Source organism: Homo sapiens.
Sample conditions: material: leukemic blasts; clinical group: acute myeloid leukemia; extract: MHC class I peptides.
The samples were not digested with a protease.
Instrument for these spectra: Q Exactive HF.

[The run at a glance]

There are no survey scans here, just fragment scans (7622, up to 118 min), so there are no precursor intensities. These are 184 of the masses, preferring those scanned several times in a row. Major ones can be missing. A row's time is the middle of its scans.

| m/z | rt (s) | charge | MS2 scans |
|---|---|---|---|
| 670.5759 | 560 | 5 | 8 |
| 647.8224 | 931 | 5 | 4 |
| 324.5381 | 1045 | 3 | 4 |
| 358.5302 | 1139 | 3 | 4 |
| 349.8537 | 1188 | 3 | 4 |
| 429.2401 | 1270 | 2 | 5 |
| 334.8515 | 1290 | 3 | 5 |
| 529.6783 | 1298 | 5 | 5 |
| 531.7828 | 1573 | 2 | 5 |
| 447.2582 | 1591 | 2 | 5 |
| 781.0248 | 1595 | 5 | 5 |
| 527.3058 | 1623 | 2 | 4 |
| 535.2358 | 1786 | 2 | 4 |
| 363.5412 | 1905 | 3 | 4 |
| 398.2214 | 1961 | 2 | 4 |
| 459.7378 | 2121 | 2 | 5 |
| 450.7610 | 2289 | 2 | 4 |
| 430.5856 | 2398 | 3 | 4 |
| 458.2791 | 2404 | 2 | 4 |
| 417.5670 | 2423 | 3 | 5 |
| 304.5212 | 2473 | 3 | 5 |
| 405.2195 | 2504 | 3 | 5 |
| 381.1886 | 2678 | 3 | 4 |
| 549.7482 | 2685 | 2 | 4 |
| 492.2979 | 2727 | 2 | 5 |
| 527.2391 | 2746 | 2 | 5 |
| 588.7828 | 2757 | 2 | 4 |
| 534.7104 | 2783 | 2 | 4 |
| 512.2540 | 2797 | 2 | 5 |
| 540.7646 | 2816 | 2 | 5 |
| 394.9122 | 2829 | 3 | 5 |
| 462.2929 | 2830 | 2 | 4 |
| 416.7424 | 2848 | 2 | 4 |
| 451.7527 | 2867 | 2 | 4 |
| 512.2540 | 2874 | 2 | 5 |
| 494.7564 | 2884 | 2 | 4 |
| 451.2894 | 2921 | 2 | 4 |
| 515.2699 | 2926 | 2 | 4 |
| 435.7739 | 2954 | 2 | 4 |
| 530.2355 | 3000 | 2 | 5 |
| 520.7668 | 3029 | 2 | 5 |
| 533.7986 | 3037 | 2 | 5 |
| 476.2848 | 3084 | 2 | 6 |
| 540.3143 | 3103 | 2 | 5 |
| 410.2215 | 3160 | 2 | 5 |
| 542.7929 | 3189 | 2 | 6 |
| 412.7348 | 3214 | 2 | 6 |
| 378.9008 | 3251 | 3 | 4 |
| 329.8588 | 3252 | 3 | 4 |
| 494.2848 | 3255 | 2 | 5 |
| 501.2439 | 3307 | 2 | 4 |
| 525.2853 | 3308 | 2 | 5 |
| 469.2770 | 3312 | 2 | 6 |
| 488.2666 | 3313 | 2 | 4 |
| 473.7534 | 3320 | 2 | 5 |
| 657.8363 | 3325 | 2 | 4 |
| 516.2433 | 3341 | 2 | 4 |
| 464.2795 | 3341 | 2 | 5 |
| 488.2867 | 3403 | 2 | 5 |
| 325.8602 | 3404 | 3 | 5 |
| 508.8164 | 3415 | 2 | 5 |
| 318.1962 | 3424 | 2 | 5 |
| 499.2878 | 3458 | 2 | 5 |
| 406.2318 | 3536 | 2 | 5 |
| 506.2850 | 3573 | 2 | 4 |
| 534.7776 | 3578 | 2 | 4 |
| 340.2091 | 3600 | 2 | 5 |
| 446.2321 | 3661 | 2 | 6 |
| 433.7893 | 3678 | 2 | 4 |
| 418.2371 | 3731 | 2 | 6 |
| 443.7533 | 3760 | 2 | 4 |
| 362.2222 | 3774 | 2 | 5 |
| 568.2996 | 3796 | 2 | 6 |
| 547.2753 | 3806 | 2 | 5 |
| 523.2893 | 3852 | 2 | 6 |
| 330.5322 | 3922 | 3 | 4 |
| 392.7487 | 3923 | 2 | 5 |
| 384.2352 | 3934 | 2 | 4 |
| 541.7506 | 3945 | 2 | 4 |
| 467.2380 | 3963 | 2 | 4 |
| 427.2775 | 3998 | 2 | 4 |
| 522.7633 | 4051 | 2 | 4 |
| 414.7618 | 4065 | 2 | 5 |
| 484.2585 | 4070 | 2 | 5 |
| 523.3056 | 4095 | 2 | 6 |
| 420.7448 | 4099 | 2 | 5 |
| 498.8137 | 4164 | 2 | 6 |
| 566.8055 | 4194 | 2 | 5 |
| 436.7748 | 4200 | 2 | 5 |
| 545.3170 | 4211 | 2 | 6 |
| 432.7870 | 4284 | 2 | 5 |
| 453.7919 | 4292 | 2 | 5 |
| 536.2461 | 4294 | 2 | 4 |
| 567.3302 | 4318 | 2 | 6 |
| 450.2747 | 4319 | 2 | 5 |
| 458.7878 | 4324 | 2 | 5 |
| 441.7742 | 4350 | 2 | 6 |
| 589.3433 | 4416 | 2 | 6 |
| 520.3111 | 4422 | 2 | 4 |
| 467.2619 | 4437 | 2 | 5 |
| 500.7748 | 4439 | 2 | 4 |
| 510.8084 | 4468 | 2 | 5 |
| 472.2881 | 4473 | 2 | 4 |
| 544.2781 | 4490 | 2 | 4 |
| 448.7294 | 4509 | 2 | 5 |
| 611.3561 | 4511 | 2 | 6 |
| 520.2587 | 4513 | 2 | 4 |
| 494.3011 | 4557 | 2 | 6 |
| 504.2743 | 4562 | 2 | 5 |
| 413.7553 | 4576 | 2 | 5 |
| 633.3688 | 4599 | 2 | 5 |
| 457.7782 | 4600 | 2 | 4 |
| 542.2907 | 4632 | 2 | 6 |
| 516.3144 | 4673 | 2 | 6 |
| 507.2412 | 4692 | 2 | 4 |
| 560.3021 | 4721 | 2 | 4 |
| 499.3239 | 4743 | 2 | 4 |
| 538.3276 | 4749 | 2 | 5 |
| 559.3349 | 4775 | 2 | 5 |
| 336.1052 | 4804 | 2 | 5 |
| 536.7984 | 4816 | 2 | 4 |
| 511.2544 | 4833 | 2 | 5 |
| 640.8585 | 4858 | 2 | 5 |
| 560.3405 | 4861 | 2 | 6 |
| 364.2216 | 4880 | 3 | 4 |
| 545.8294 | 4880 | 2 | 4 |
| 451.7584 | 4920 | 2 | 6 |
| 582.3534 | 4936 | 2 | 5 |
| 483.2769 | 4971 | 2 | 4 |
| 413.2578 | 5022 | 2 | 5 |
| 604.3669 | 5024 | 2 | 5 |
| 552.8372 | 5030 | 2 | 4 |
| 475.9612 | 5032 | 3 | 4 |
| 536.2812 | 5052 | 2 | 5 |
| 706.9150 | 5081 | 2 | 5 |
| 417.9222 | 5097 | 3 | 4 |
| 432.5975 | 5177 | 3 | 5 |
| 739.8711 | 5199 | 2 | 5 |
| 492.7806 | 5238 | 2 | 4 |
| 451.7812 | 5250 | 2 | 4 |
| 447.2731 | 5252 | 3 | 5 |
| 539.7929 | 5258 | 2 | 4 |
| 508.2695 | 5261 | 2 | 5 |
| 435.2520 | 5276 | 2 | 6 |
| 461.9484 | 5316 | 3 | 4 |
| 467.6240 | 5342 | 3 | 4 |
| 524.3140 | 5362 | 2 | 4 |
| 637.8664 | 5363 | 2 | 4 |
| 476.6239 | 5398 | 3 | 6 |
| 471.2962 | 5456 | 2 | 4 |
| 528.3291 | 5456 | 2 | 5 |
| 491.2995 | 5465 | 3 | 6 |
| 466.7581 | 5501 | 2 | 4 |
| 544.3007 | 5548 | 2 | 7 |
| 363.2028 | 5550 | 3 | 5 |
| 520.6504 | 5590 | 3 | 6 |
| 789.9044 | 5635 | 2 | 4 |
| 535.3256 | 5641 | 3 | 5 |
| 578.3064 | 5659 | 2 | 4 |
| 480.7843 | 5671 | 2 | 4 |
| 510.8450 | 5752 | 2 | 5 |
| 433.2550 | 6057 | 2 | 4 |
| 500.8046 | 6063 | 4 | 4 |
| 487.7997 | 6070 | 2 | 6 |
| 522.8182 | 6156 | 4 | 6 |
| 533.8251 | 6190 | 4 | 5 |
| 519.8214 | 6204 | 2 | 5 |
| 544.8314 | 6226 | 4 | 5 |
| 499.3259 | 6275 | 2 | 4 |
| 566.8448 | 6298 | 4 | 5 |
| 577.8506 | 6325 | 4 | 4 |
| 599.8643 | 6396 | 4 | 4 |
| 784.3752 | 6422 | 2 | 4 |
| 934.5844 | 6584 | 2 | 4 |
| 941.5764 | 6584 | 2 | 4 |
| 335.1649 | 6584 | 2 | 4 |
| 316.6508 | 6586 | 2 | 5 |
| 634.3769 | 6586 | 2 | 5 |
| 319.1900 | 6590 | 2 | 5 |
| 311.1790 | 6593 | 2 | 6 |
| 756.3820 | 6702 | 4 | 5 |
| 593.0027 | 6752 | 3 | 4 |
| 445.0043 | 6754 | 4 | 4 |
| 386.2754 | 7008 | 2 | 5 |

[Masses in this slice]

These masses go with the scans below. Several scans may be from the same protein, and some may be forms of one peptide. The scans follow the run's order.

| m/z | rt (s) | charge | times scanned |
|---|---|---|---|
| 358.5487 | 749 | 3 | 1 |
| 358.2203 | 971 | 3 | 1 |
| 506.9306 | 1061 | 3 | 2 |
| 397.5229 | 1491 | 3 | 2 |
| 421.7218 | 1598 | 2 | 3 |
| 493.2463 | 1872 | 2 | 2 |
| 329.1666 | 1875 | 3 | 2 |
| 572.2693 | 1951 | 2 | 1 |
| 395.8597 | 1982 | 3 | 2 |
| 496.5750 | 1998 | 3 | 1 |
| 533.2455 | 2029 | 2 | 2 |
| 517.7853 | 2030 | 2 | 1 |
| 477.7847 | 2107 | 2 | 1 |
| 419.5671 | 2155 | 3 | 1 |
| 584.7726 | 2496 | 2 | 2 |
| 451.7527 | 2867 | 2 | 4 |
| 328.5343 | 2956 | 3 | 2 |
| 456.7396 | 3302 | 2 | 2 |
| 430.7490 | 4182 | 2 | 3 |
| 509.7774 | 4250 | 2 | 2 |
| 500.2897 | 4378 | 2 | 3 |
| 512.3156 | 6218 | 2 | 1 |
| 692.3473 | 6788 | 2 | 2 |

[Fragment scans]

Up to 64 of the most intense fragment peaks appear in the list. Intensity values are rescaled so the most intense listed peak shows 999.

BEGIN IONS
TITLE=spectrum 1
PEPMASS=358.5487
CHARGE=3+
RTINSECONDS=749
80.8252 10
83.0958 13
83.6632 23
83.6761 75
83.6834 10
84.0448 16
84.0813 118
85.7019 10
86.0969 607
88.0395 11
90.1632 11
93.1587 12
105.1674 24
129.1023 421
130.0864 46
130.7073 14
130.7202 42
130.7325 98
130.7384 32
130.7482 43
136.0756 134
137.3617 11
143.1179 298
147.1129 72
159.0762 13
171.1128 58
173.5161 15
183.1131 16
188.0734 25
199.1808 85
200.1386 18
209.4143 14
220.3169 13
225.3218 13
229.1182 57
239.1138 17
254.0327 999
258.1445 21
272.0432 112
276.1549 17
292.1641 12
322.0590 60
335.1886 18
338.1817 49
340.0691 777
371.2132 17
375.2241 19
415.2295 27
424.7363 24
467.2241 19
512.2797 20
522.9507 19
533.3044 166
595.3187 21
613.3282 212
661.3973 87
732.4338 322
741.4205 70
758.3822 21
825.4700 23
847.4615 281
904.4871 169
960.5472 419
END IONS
Hits: {"ILDAKTREK": "firm"}
Peak labels: 147.11: y1; 276.15: y2; 533.30: y4; 661.40: y5; 732.43: y6; 847.46: y7; 960.55: y8; 129.10: y1-H2O; 130.09: y1-NH3; 258.14: y2-H2O; 415.23: y3-NH3; 199.18: a2; 84.04: imm(E-H2O); 84.08: imm(K-NH3); 86.10: imm(L/I); 88.04: imm(D)
Probable second peptide in the scan: AVYKTHVEK, 3+, precursor 358.87. Ions: 171.11: b2; 375.22: y3; 512.28: y4; 613.33: y5; 741.42: y6; 904.49: y7

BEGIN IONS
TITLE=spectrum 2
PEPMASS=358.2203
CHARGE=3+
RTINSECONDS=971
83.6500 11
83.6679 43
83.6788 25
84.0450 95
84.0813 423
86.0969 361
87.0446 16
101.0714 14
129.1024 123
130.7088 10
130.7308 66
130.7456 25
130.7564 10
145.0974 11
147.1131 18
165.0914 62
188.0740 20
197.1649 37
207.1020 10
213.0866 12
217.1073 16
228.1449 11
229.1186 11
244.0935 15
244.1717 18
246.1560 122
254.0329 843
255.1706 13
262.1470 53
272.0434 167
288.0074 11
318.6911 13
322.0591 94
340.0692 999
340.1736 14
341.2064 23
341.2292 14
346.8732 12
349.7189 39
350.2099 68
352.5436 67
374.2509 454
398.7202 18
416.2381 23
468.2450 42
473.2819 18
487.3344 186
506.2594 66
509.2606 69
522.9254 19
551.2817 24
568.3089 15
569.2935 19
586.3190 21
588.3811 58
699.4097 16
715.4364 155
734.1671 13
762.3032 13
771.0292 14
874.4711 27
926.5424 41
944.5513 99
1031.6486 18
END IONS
Hits: {"KLDQTIARK": "firm"}
Peak labels: 147.11: y1; 374.25: y3; 487.33: y4; 244.17: y4++; 588.38: y5; 416.24: y7++; 944.55: y8; 586.32: b5; 699.41: b6; 350.21: b6++; 926.54: b8; 129.10: y1-H2O; 349.72: y6-H2O++; 468.25: b4-NH3; 568.31: b5-H2O; 569.29: b5-NH3; 352.54: prec-NH3+++; 341.23: internal IAR; 84.05: imm(Q-NH3); 84.08: imm(K-NH3); 86.10: imm(L/I); 101.07: imm(Q)

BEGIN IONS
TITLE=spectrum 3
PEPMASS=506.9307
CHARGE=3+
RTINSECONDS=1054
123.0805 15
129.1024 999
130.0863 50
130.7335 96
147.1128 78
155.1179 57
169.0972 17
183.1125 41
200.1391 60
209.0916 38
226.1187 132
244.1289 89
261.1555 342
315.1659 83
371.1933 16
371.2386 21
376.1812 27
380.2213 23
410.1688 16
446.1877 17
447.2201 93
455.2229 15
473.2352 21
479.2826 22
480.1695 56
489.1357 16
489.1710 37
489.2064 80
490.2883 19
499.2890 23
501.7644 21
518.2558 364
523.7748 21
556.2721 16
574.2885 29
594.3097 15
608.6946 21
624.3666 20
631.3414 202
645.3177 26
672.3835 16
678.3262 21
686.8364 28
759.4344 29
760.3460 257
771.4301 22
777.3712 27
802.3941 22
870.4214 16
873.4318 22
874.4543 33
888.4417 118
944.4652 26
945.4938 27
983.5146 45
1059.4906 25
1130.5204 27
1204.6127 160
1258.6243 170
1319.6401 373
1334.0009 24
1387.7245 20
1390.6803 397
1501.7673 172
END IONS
Hits: unassigned

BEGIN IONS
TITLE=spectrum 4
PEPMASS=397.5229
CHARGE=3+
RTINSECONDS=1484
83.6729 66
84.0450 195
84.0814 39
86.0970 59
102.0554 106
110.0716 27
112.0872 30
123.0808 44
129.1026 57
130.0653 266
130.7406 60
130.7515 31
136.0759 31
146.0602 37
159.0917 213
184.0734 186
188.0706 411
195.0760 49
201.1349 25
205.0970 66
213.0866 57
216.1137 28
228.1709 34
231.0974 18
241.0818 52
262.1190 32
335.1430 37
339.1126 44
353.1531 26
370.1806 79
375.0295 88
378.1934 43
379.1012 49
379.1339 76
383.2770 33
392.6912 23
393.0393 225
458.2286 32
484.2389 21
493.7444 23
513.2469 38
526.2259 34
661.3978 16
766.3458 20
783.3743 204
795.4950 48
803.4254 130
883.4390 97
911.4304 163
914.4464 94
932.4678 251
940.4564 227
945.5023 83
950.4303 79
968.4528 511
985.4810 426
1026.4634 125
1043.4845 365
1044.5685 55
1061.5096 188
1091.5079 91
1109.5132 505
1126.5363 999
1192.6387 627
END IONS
Hits: {"EEERTRQGW": "firm"}
Peak labels: 205.10: y1; 262.12: y2; 803.43: y6; 932.47: y7; 1061.51: y8; 458.23: y7-NH3++; 241.08: b2-H2O; 526.23: b4-H2O; 783.37: b6-H2O; 911.43: b7-H2O; 968.45: b8-H2O; 102.06: a1; 231.10: a2; 84.05: imm(E-H2O); 112.09: imm(R-NH3); 159.09: imm(W)

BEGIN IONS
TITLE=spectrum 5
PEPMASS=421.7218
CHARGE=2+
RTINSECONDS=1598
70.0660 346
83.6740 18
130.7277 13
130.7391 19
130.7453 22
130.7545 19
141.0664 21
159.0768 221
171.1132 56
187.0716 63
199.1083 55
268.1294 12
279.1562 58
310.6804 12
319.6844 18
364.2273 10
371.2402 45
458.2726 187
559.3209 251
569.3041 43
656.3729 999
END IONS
Hits: {"DAPTSPRV": "firm"}
Peak labels: 371.24: y3; 458.27: y4; 559.32: y5; 656.37: y6; 187.07: b2; 319.68: y6-H2O++; 159.08: a2; 171.11: internal PT-CO; 199.11: internal PT; 70.07: imm(P)

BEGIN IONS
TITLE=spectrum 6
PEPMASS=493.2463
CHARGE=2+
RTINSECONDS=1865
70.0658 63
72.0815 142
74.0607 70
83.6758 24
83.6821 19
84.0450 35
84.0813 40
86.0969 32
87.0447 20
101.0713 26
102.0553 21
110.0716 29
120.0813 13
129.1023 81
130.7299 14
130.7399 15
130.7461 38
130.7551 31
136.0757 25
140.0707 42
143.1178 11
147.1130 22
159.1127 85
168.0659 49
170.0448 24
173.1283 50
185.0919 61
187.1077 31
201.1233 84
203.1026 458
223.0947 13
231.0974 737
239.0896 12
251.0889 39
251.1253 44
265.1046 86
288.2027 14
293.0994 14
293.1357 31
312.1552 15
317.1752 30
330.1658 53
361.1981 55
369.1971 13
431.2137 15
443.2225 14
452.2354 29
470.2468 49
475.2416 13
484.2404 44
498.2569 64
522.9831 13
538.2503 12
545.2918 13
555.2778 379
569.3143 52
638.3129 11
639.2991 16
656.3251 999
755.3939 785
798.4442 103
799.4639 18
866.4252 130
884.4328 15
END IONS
Hits: {"TEVTGHRW": "firm"}
Peak labels: 361.20: y2; 498.26: y3; 555.28: y4; 656.33: y5; 755.39: y6; 884.43: y7; 231.10: b2; 330.17: b3; 431.21: b4; 538.25: y4-NH3; 638.31: y5-H2O; 639.30: y5-NH3; 369.20: y6-H2O++; 866.43: y7-H2O; 312.16: b3-H2O; 74.06: a1; 203.10: a2; 484.24: prec-H2O++; 173.13: internal VT-CO; 201.12: internal VT; 452.24: internal TGHR; 72.08: imm(V); 84.05: imm(E-H2O); 102.06: imm(E); 110.07: imm(H)

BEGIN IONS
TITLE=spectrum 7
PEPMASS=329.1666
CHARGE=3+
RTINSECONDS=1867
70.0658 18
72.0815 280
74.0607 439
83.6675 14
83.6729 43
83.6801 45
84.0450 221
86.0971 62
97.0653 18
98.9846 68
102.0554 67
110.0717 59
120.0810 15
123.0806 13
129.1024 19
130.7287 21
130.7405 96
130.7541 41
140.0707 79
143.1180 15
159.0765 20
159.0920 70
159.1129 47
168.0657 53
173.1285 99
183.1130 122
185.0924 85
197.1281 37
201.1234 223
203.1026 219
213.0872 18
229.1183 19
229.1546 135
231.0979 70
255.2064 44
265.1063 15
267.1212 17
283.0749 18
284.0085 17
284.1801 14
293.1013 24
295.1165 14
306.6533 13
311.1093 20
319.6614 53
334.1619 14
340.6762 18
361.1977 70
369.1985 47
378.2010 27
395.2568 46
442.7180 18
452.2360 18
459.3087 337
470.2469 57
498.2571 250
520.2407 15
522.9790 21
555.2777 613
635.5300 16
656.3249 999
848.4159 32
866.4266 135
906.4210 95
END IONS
The same neutral mass as scan 6, at another charge and at about the same time. Recurring here: that scan's b2, y2, y3, y4 and y5.
Hits: {"TEVTGHRW": "firm"}
Peak labels: 361.20: y2; 498.26: y3; 555.28: y4; 656.32: y5; 378.20: y6++; 442.72: y7++; 231.10: b2; 319.66: y5-H2O++; 369.20: y6-H2O++; 866.43: y7-H2O; 213.09: b2-H2O; 74.06: a1; 203.10: a2; 159.08: internal TG; 173.13: internal VT-CO; 183.11: internal VT-H2O; 201.12: internal VT; 229.12: internal EV; 452.24: internal TGHR; 72.08: imm(V); 84.05: imm(E-H2O); 102.06: imm(E); 110.07: imm(H); 159.09: imm(W)

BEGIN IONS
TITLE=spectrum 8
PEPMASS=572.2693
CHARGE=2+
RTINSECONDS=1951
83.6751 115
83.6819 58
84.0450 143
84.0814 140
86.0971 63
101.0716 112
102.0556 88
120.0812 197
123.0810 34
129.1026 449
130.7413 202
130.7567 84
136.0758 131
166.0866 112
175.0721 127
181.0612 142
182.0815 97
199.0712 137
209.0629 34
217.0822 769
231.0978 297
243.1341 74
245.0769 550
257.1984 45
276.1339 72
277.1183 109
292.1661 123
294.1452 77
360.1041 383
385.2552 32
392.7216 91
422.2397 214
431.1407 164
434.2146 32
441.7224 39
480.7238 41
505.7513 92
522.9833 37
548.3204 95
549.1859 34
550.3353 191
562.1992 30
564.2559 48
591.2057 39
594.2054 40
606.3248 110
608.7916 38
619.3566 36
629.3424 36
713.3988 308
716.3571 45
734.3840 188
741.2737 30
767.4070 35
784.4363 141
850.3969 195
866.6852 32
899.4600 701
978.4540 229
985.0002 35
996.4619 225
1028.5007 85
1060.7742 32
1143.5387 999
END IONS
Hits: {"DEDAYKKQF": "firm"}
Peak labels: 166.09: y1; 294.15: y2; 422.24: y3; 550.34: y4; 713.40: y5; 784.44: y6; 392.72: y6++; 899.46: y7; 1028.50: y8; 245.08: b2; 360.10: b3; 431.14: b4; 594.21: b5; 850.40: b7; 978.45: b8; 276.13: y2-H2O; 277.12: y2-NH3; 767.41: y6-NH3; 441.72: y7-NH3++; 505.75: y8-H2O++; 480.72: b8-H2O++; 217.08: a2; 1143.54: prec; 257.20: internal KK; 292.17: internal YK; 385.26: internal KKQ; 548.32: internal YKKQ; 84.05: imm(E-H2O); 84.08: imm(K-NH3); 101.07: imm(Q); 102.06: imm(E); 120.08: imm(F); 136.08: imm(Y)

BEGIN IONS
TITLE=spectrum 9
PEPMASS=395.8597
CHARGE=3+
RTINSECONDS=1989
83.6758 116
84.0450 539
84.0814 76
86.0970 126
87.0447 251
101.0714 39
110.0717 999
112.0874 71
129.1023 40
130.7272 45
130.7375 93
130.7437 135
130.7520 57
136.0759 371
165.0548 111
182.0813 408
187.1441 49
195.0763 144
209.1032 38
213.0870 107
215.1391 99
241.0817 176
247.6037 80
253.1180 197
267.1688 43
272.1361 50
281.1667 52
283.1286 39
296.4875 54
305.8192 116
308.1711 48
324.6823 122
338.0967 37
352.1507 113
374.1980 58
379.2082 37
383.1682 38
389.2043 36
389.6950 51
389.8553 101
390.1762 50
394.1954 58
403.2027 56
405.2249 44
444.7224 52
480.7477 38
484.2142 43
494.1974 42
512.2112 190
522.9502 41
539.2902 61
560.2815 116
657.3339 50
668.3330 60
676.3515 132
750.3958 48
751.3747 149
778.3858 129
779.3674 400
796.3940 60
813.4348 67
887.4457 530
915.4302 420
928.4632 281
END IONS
Hits: {"QEDRPGLHAY": "firm"}
Peak labels: 182.08: y1; 253.12: y2; 390.18: y3; 560.28: y5; 657.33: y6; 813.43: y7; 928.46: y8; 796.39: b7; 241.08: b2-NH3; 512.21: b4-NH3; 778.39: b7-H2O; 779.37: b7-NH3; 389.70: b7-H2O++; 101.07: a1; 389.86: prec-H2O+++; 209.10: internal HA; 272.14: internal DR; 308.17: internal GLH; 379.21: internal GLHA; 405.22: internal PGLH; 84.05: imm(E-H2O); 86.10: imm(L/I); 110.07: imm(H); 112.09: imm(R-NH3); 136.08: imm(Y)

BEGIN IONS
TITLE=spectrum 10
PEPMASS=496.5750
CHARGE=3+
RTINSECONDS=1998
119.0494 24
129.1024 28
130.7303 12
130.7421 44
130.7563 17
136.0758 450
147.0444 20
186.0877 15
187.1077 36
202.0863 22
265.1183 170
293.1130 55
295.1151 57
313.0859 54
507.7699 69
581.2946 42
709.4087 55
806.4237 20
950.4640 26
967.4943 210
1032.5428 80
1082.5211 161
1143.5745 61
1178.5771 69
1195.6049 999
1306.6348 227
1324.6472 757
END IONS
Hits: {"YELDEESRRKY": "firm"}
Peak labels: 709.41: y5; 967.49: y7; 1082.52: y8; 1195.60: y9; 1324.65: y10; 293.11: b2; 1306.63: b10; 950.46: y7-NH3; 1178.58: y9-NH3; 265.12: a2; 136.08: imm(Y)

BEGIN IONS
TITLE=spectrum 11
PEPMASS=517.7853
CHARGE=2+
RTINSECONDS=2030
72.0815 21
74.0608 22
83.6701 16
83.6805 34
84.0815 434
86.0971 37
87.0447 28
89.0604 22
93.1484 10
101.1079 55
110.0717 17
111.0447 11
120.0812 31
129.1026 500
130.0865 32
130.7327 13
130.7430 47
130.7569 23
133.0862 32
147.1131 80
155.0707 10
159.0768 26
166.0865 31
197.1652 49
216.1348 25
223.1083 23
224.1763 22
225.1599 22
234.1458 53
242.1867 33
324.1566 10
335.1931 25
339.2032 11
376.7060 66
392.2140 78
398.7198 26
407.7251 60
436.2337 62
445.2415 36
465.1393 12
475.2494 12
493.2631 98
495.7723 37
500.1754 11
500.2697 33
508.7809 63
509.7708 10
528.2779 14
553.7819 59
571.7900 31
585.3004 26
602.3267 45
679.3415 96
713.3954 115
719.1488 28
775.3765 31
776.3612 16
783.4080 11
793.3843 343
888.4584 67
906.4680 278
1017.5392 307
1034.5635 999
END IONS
Hits: {"KLNWTGTSK": "firm"}
Peak labels: 147.11: y1; 234.15: y2; 335.19: y3; 392.21: y4; 493.26: y5; 679.34: y6; 793.38: y7; 906.47: y8; 242.19: b2; 888.46: b8; 129.10: y1-H2O; 130.09: y1-NH3; 216.13: y2-H2O; 475.25: y5-H2O; 775.38: y7-H2O; 776.36: y7-NH3; 224.18: b2-H2O; 225.16: b2-NH3; 339.20: b3-NH3; 101.11: a1; 508.78: prec-H2O++; 1034.56: prec; 74.06: imm(T); 84.08: imm(K-NH3); 86.10: imm(L/I)
Probable second peptide in the scan: RELEGKTGF, 2+, precursor 518.77. Ions: 166.09: y1; 223.11: y2; 324.16: y3; 528.28: b4; 585.30: b5; 713.40: b6

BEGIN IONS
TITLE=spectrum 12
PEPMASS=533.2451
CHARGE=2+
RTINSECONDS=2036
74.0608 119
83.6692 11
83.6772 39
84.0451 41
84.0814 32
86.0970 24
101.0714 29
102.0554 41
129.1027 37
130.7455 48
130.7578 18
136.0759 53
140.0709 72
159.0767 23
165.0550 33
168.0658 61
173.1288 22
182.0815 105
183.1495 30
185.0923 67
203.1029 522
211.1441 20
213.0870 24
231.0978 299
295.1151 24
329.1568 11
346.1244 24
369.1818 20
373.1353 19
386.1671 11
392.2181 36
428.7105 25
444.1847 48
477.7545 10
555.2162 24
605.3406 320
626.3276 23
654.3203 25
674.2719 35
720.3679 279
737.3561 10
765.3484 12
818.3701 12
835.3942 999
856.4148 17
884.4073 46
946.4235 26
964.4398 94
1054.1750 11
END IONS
Hits: {"TEDDGRPIY": "firm"}
Peak labels: 182.08: y1; 392.22: y3; 605.34: y5; 720.37: y6; 835.39: y7; 964.44: y8; 231.10: b2; 346.12: b3; 674.27: b6; 386.17: b7++; 884.41: b8; 818.37: y7-NH3; 946.42: y8-H2O; 213.09: b2-H2O; 74.06: a1; 203.10: a2; 856.41: a8; 183.15: internal PI-CO; 211.14: internal PI; 329.16: internal DGR; 444.18: internal DDGR; 84.05: imm(E-H2O); 86.10: imm(L/I); 102.06: imm(E); 136.08: imm(Y)

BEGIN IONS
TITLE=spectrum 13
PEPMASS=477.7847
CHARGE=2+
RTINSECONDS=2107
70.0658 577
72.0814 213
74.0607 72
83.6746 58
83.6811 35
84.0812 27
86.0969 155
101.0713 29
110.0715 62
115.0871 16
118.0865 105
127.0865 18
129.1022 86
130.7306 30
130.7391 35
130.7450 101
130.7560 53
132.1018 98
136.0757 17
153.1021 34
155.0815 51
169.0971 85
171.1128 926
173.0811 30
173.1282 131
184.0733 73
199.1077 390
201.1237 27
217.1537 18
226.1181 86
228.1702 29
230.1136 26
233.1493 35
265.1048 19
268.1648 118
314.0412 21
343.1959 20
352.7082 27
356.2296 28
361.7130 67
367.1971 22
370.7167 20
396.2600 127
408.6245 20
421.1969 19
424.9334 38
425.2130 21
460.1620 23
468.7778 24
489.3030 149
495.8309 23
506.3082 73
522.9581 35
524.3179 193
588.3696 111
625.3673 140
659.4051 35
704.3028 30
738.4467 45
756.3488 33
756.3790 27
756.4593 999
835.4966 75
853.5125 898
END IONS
Hits: {"TPPAVKQTI": "firm"}
Peak labels: 132.10: y1; 233.15: y2; 489.30: y4; 588.37: y5; 659.41: y6; 756.46: y7; 853.51: y8; 199.11: b2; 367.20: b4; 361.71: b7++; 343.20: y3-H2O; 738.45: y7-H2O; 835.50: y8-H2O; 352.71: b7-H2O++; 74.06: a1; 171.11: a2; 268.16: a3; 468.78: prec-H2O++; 169.10: internal PA; 228.17: internal VK; 230.11: internal QT; 356.23: internal VKQ; 396.26: internal PAVK; 524.32: internal PAVKQ; 625.37: internal PAVKQT; 70.07: imm(P); 72.08: imm(V); 84.08: imm(K-NH3); 86.10: imm(L/I); 101.07: imm(Q)

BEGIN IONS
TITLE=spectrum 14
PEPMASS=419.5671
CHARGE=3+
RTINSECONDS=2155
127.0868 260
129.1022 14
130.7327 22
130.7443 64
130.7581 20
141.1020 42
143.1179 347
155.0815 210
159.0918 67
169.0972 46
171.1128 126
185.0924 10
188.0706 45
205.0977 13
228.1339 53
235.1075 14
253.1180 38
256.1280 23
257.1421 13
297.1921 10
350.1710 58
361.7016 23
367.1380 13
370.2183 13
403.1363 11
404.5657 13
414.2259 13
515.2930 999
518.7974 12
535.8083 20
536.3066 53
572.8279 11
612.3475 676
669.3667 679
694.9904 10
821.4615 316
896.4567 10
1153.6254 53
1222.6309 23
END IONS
Hits: {"AVGVREGRVQW": "good"}
Peak labels: 205.10: y1; 171.11: b2; 228.13: b3; 612.35: b6; 669.37: b7; 143.12: a2; 159.09: imm(W)

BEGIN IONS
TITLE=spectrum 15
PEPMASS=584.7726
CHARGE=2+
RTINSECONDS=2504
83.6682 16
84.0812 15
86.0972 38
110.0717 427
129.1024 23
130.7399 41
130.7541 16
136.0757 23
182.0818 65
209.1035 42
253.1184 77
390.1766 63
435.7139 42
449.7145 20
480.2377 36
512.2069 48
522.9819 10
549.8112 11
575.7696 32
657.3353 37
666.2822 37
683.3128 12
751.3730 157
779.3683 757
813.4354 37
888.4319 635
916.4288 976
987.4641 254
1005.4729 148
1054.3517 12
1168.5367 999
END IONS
Against scan 9, this peptide measures about 17.03 Da lighter. Recurring here: scan 9's y1, y2, y3, y6 and y7. Shifted by that mass: scan 9's b7 to 779.37.
Hits: {"[Gln->pyro-Glu]-QEDRPGLHAY": "firm"}
Peak labels: 182.08: y1; 253.12: y2; 390.18: y3; 657.34: y6; 813.44: y7; 512.21: b4; 666.28: b6; 779.37: b7; 916.43: b8; 987.46: b9; 449.71: b8-H2O++; 751.37: a7; 888.43: a8; 575.77: prec-H2O++; 1168.54: prec; 209.10: internal HA; 86.10: imm(L/I); 110.07: imm(H); 136.08: imm(Y)

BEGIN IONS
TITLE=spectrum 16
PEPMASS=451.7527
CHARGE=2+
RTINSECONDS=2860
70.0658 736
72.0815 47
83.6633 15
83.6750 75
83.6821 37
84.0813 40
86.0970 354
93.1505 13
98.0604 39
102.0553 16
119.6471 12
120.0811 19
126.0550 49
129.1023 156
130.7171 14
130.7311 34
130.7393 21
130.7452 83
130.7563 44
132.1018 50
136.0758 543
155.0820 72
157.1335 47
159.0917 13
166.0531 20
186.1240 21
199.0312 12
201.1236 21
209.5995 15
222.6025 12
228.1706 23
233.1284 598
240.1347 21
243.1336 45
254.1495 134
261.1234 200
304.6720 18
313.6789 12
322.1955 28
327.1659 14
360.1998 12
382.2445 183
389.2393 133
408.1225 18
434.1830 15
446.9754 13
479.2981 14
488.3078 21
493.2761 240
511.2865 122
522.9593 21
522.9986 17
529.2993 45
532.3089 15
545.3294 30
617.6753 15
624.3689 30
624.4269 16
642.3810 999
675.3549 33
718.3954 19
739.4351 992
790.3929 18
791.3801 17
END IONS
Hits: {"YPPGVKEI": "firm"}
Peak labels: 132.10: y1; 389.24: y3; 488.31: y4; 545.33: y5; 642.38: y6; 739.44: y7; 261.12: b2; 243.13: y2-H2O; 624.37: y6-H2O; 233.13: a2; 155.08: internal PG; 228.17: internal VK; 254.15: internal PGV; 382.24: internal PGVK; 479.30: internal PPGVK; 511.29: internal PGVKE; 70.07: imm(P); 72.08: imm(V); 84.08: imm(K-NH3); 86.10: imm(L/I); 102.06: imm(E); 136.08: imm(Y)

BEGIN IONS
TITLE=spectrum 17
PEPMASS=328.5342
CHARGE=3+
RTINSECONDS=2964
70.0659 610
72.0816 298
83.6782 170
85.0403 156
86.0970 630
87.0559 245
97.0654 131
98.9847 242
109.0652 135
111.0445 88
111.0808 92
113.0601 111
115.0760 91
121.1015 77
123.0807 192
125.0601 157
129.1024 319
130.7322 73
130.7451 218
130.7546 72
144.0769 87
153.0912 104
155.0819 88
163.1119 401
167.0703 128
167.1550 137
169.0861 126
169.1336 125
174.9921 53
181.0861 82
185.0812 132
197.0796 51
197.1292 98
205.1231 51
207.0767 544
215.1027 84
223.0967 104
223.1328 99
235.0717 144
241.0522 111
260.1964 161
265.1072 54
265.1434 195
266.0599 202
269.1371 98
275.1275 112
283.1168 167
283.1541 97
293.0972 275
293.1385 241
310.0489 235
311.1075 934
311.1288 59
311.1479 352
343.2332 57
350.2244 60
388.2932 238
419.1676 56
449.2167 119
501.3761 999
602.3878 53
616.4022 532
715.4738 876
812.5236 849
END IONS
Hits: {"NGPVDLKKI": "firm"}
Peak labels: 260.20: y2; 388.29: y3; 501.38: y4; 616.40: y5; 715.47: y6; 812.52: y7; 87.06: a1; 144.08: a2; 70.07: imm(P); 72.08: imm(V); 86.10: imm(L/I)

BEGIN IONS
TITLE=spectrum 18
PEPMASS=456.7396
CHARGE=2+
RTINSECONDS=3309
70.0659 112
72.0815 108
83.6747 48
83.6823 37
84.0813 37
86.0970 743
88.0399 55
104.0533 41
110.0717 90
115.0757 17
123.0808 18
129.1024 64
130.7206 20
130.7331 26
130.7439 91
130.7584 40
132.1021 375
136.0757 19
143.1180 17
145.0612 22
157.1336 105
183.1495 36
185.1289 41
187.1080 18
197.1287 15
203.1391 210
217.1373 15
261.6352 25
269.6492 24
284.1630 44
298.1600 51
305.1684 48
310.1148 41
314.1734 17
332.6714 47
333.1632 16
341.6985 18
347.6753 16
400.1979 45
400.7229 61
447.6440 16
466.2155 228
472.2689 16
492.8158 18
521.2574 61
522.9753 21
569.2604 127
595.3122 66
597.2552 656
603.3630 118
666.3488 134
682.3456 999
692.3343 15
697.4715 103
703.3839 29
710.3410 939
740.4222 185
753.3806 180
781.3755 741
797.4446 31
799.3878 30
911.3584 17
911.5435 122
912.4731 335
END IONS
Hits: {"DGHRMLAI": "firm"}
Peak labels: 132.10: y1; 203.14: y2; 603.36: y5; 740.42: y6; 797.44: y7; 310.11: b3; 466.22: b4; 597.26: b5; 710.34: b6; 781.38: b7; 185.13: y2-H2O; 692.33: b6-H2O; 88.04: a1; 145.06: a2; 569.26: a5; 682.35: a6; 753.38: a7; 912.47: prec; 472.27: internal RMLA; 86.10: imm(L/I); 104.05: imm(M); 110.07: imm(H)

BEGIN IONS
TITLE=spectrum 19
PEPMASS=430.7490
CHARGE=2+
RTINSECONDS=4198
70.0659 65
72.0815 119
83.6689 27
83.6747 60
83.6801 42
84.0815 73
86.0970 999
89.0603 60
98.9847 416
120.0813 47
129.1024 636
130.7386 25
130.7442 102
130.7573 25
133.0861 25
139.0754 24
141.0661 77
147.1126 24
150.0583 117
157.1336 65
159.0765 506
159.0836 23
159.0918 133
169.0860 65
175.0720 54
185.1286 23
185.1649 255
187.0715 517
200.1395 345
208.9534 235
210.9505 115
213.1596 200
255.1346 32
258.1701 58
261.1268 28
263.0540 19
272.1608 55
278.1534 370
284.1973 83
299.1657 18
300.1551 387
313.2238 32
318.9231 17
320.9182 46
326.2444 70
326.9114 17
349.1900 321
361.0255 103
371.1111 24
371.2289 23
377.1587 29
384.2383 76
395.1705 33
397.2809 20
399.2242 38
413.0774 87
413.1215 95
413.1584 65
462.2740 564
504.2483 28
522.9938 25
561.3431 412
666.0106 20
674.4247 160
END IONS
Hits: {"DALVLAKM": "firm"}
Peak labels: 150.06: y1; 278.15: y2; 349.19: y3; 462.27: y4; 561.34: y5; 674.42: y6; 187.07: b2; 300.16: b3; 399.22: b4; 261.13: y2-NH3; 159.08: a2; 272.16: a3; 371.23: a4; 157.13: internal AL-CO; 185.13: internal AL; 185.16: internal LV-CO; 200.14: internal AK; 213.16: internal LV; 284.20: internal ALV; 313.22: internal LAK; 326.24: internal LVL; 397.28: internal ALVL; 72.08: imm(V); 84.08: imm(K-NH3); 86.10: imm(L/I)

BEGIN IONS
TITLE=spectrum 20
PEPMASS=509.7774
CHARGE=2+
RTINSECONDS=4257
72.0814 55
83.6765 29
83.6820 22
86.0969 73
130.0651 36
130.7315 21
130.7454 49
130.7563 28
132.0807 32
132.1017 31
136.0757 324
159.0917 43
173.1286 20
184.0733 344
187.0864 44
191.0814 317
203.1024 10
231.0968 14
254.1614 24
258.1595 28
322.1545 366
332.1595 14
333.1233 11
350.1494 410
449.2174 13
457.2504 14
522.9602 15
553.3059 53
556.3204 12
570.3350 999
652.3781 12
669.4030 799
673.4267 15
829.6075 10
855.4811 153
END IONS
Hits: {"YWVPRNAL": "good"}
Peak labels: 132.10: y1; 570.34: y5; 669.40: y6; 855.48: y7; 350.15: b2; 449.22: b3; 553.31: y5-NH3; 652.38: y6-NH3; 322.15: a2; 254.16: internal PR; 72.08: imm(V); 86.10: imm(L/I); 136.08: imm(Y); 159.09: imm(W)

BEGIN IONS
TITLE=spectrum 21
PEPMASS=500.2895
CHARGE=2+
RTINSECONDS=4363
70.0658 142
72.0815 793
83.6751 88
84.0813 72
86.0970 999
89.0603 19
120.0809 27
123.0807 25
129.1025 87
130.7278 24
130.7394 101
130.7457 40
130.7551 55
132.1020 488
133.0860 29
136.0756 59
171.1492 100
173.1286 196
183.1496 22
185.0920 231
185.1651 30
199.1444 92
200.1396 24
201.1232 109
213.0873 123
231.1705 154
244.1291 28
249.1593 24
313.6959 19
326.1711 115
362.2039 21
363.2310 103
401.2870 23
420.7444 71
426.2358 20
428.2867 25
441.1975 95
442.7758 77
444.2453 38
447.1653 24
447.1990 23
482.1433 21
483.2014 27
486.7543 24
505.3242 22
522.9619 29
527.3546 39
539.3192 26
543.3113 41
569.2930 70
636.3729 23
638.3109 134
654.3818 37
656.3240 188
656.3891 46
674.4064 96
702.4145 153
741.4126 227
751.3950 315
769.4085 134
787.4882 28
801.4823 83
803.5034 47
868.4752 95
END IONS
Hits: {"DPLDKSIVI": "firm"}
Peak labels: 132.10: y1; 231.17: y2; 674.41: y6; 787.49: y7; 442.78: y8++; 213.09: b2; 326.17: b3; 441.20: b4; 569.29: b5; 656.32: b6; 769.41: b7; 868.48: b8; 638.31: b6-H2O; 751.40: b7-H2O; 185.09: a2; 741.41: a7; 173.13: internal SI-CO; 201.12: internal SI; 244.13: internal DK; 428.29: internal KSIV; 444.25: internal LDKS; 654.38: internal PLDKSI; 70.07: imm(P); 72.08: imm(V); 84.08: imm(K-NH3); 86.10: imm(L/I)

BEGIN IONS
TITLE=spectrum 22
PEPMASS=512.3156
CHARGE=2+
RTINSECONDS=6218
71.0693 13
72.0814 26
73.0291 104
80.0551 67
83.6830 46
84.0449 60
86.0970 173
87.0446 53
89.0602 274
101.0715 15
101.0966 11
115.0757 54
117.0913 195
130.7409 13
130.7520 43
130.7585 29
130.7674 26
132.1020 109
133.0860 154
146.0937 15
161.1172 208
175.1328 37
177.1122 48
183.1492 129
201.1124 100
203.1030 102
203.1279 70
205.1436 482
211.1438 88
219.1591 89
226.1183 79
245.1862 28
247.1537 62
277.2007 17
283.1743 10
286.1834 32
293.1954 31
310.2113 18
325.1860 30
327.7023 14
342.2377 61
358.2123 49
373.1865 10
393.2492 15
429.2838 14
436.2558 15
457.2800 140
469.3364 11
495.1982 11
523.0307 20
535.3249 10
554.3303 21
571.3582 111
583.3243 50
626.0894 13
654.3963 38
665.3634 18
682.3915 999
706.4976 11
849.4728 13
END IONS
Hits: {"VPIFPQPLI": "good"}
Peak labels: 132.10: y1; 245.19: y2; 342.24: y3; 310.21: b3; 457.28: b4; 554.33: b5; 682.39: b6; 665.36: b6-NH3; 429.28: a4; 654.40: a6; 358.21: internal PIF; 373.19: internal FPQ; 436.26: internal PQPL; 583.32: internal PIFPQ; 72.08: imm(V); 84.04: imm(Q-NH3); 86.10: imm(L/I); 101.07: imm(Q)

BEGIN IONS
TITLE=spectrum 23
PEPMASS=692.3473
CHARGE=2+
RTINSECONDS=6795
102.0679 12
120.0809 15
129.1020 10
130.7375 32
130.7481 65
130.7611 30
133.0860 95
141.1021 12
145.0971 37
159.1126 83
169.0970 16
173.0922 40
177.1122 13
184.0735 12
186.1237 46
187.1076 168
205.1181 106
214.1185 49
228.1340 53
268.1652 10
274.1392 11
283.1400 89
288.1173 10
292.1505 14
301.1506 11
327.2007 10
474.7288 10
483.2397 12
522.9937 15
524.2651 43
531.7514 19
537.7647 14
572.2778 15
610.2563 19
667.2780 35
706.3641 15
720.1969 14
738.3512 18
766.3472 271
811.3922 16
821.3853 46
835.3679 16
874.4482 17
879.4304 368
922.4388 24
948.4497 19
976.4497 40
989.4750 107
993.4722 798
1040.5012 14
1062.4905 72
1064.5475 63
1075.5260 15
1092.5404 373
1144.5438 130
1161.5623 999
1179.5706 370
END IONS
Hits: {"ATDGGAHGVINVSVS": "firm"}
Peak labels: 205.12: y2; 292.15: y3; 173.09: b2; 288.12: b3; 610.26: b7; 667.28: b8; 766.35: b9; 879.43: b10; 993.47: b11; 1092.54: b12; 1179.57: b13; 187.11: y2-H2O; 274.14: y3-H2O; 976.45: b11-NH3; 537.76: b12-H2O++; 1161.56: b13-H2O; 145.10: a2; 738.35: a9; 1064.55: a12; 186.12: internal NV-CO; 214.12: internal NV; 228.13: internal IN; 283.14: internal NVS-H2O; 301.15: internal NVS; 327.20: internal VIN

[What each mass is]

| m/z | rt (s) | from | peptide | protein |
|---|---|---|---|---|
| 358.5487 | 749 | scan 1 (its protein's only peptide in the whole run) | ILDAKTREK | TECR (rests on one peptide) |
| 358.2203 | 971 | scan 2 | KLDQTIARK | SMARCD2 |
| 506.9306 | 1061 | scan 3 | not assigned | - |
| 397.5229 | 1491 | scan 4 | EEERTRQGW | AHSA1 |
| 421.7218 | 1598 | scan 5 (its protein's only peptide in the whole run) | DAPTSPRV | PPP6R1 (rests on one peptide) |
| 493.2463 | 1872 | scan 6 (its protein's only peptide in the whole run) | TEVTGHRW | BSG (rests on one peptide) |
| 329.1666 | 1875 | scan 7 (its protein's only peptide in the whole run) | TEVTGHRW | BSG (rests on one peptide) |
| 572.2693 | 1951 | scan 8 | DEDAYKKQF | RPL5 |
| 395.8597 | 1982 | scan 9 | QEDRPGLHAY | LSP1 |
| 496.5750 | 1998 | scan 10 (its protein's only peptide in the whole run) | YELDEESRRKY | POLR1A (rests on one peptide) |
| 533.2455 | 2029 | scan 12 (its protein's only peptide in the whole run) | TEDDGRPIY | NSMCE1 (rests on one peptide) |
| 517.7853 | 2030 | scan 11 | KLNWTGTSK | AHSA1 |
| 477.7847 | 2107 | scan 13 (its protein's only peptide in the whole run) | TPPAVKQTI | SUSD1 (rests on one peptide) |
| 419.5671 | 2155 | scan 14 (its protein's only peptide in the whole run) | AVGVREGRVQW | DISP3 (rests on one peptide) |
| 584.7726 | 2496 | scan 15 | [Gln->pyro-Glu]-QEDRPGLHAY | LSP1 |
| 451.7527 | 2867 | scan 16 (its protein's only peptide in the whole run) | YPPGVKEI | PDS5A (or a close relative) (rests on one peptide) |
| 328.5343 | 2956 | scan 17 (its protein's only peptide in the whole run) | NGPVDLKKI | CASP3 (rests on one peptide) |
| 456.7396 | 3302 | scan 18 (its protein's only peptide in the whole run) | DGHRMLAI | PFKP (rests on one peptide) |
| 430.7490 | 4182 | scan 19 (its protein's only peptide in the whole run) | DALVLAKM | NMT1 (rests on one peptide) |
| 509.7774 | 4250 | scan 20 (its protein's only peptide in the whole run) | YWVPRNAL | HLA-DMA (rests on one peptide) |
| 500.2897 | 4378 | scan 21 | DPLDKSIVI | EFTUD2 |
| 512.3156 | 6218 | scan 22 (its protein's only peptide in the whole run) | VPIFPQPLI | FASTK (rests on one peptide) |
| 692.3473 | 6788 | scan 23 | ATDGGAHGVINVSVS | ADH1 of Saccharomyces cerevisiae, a contaminant |

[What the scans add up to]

- Scans 4 and 11: 2 peptides of Activator of 90 kDa heat shock protein ATPase homolog 1 (AHSA1, O95433). These scans cover residues 86-94 and 311-319 of its 338 residues.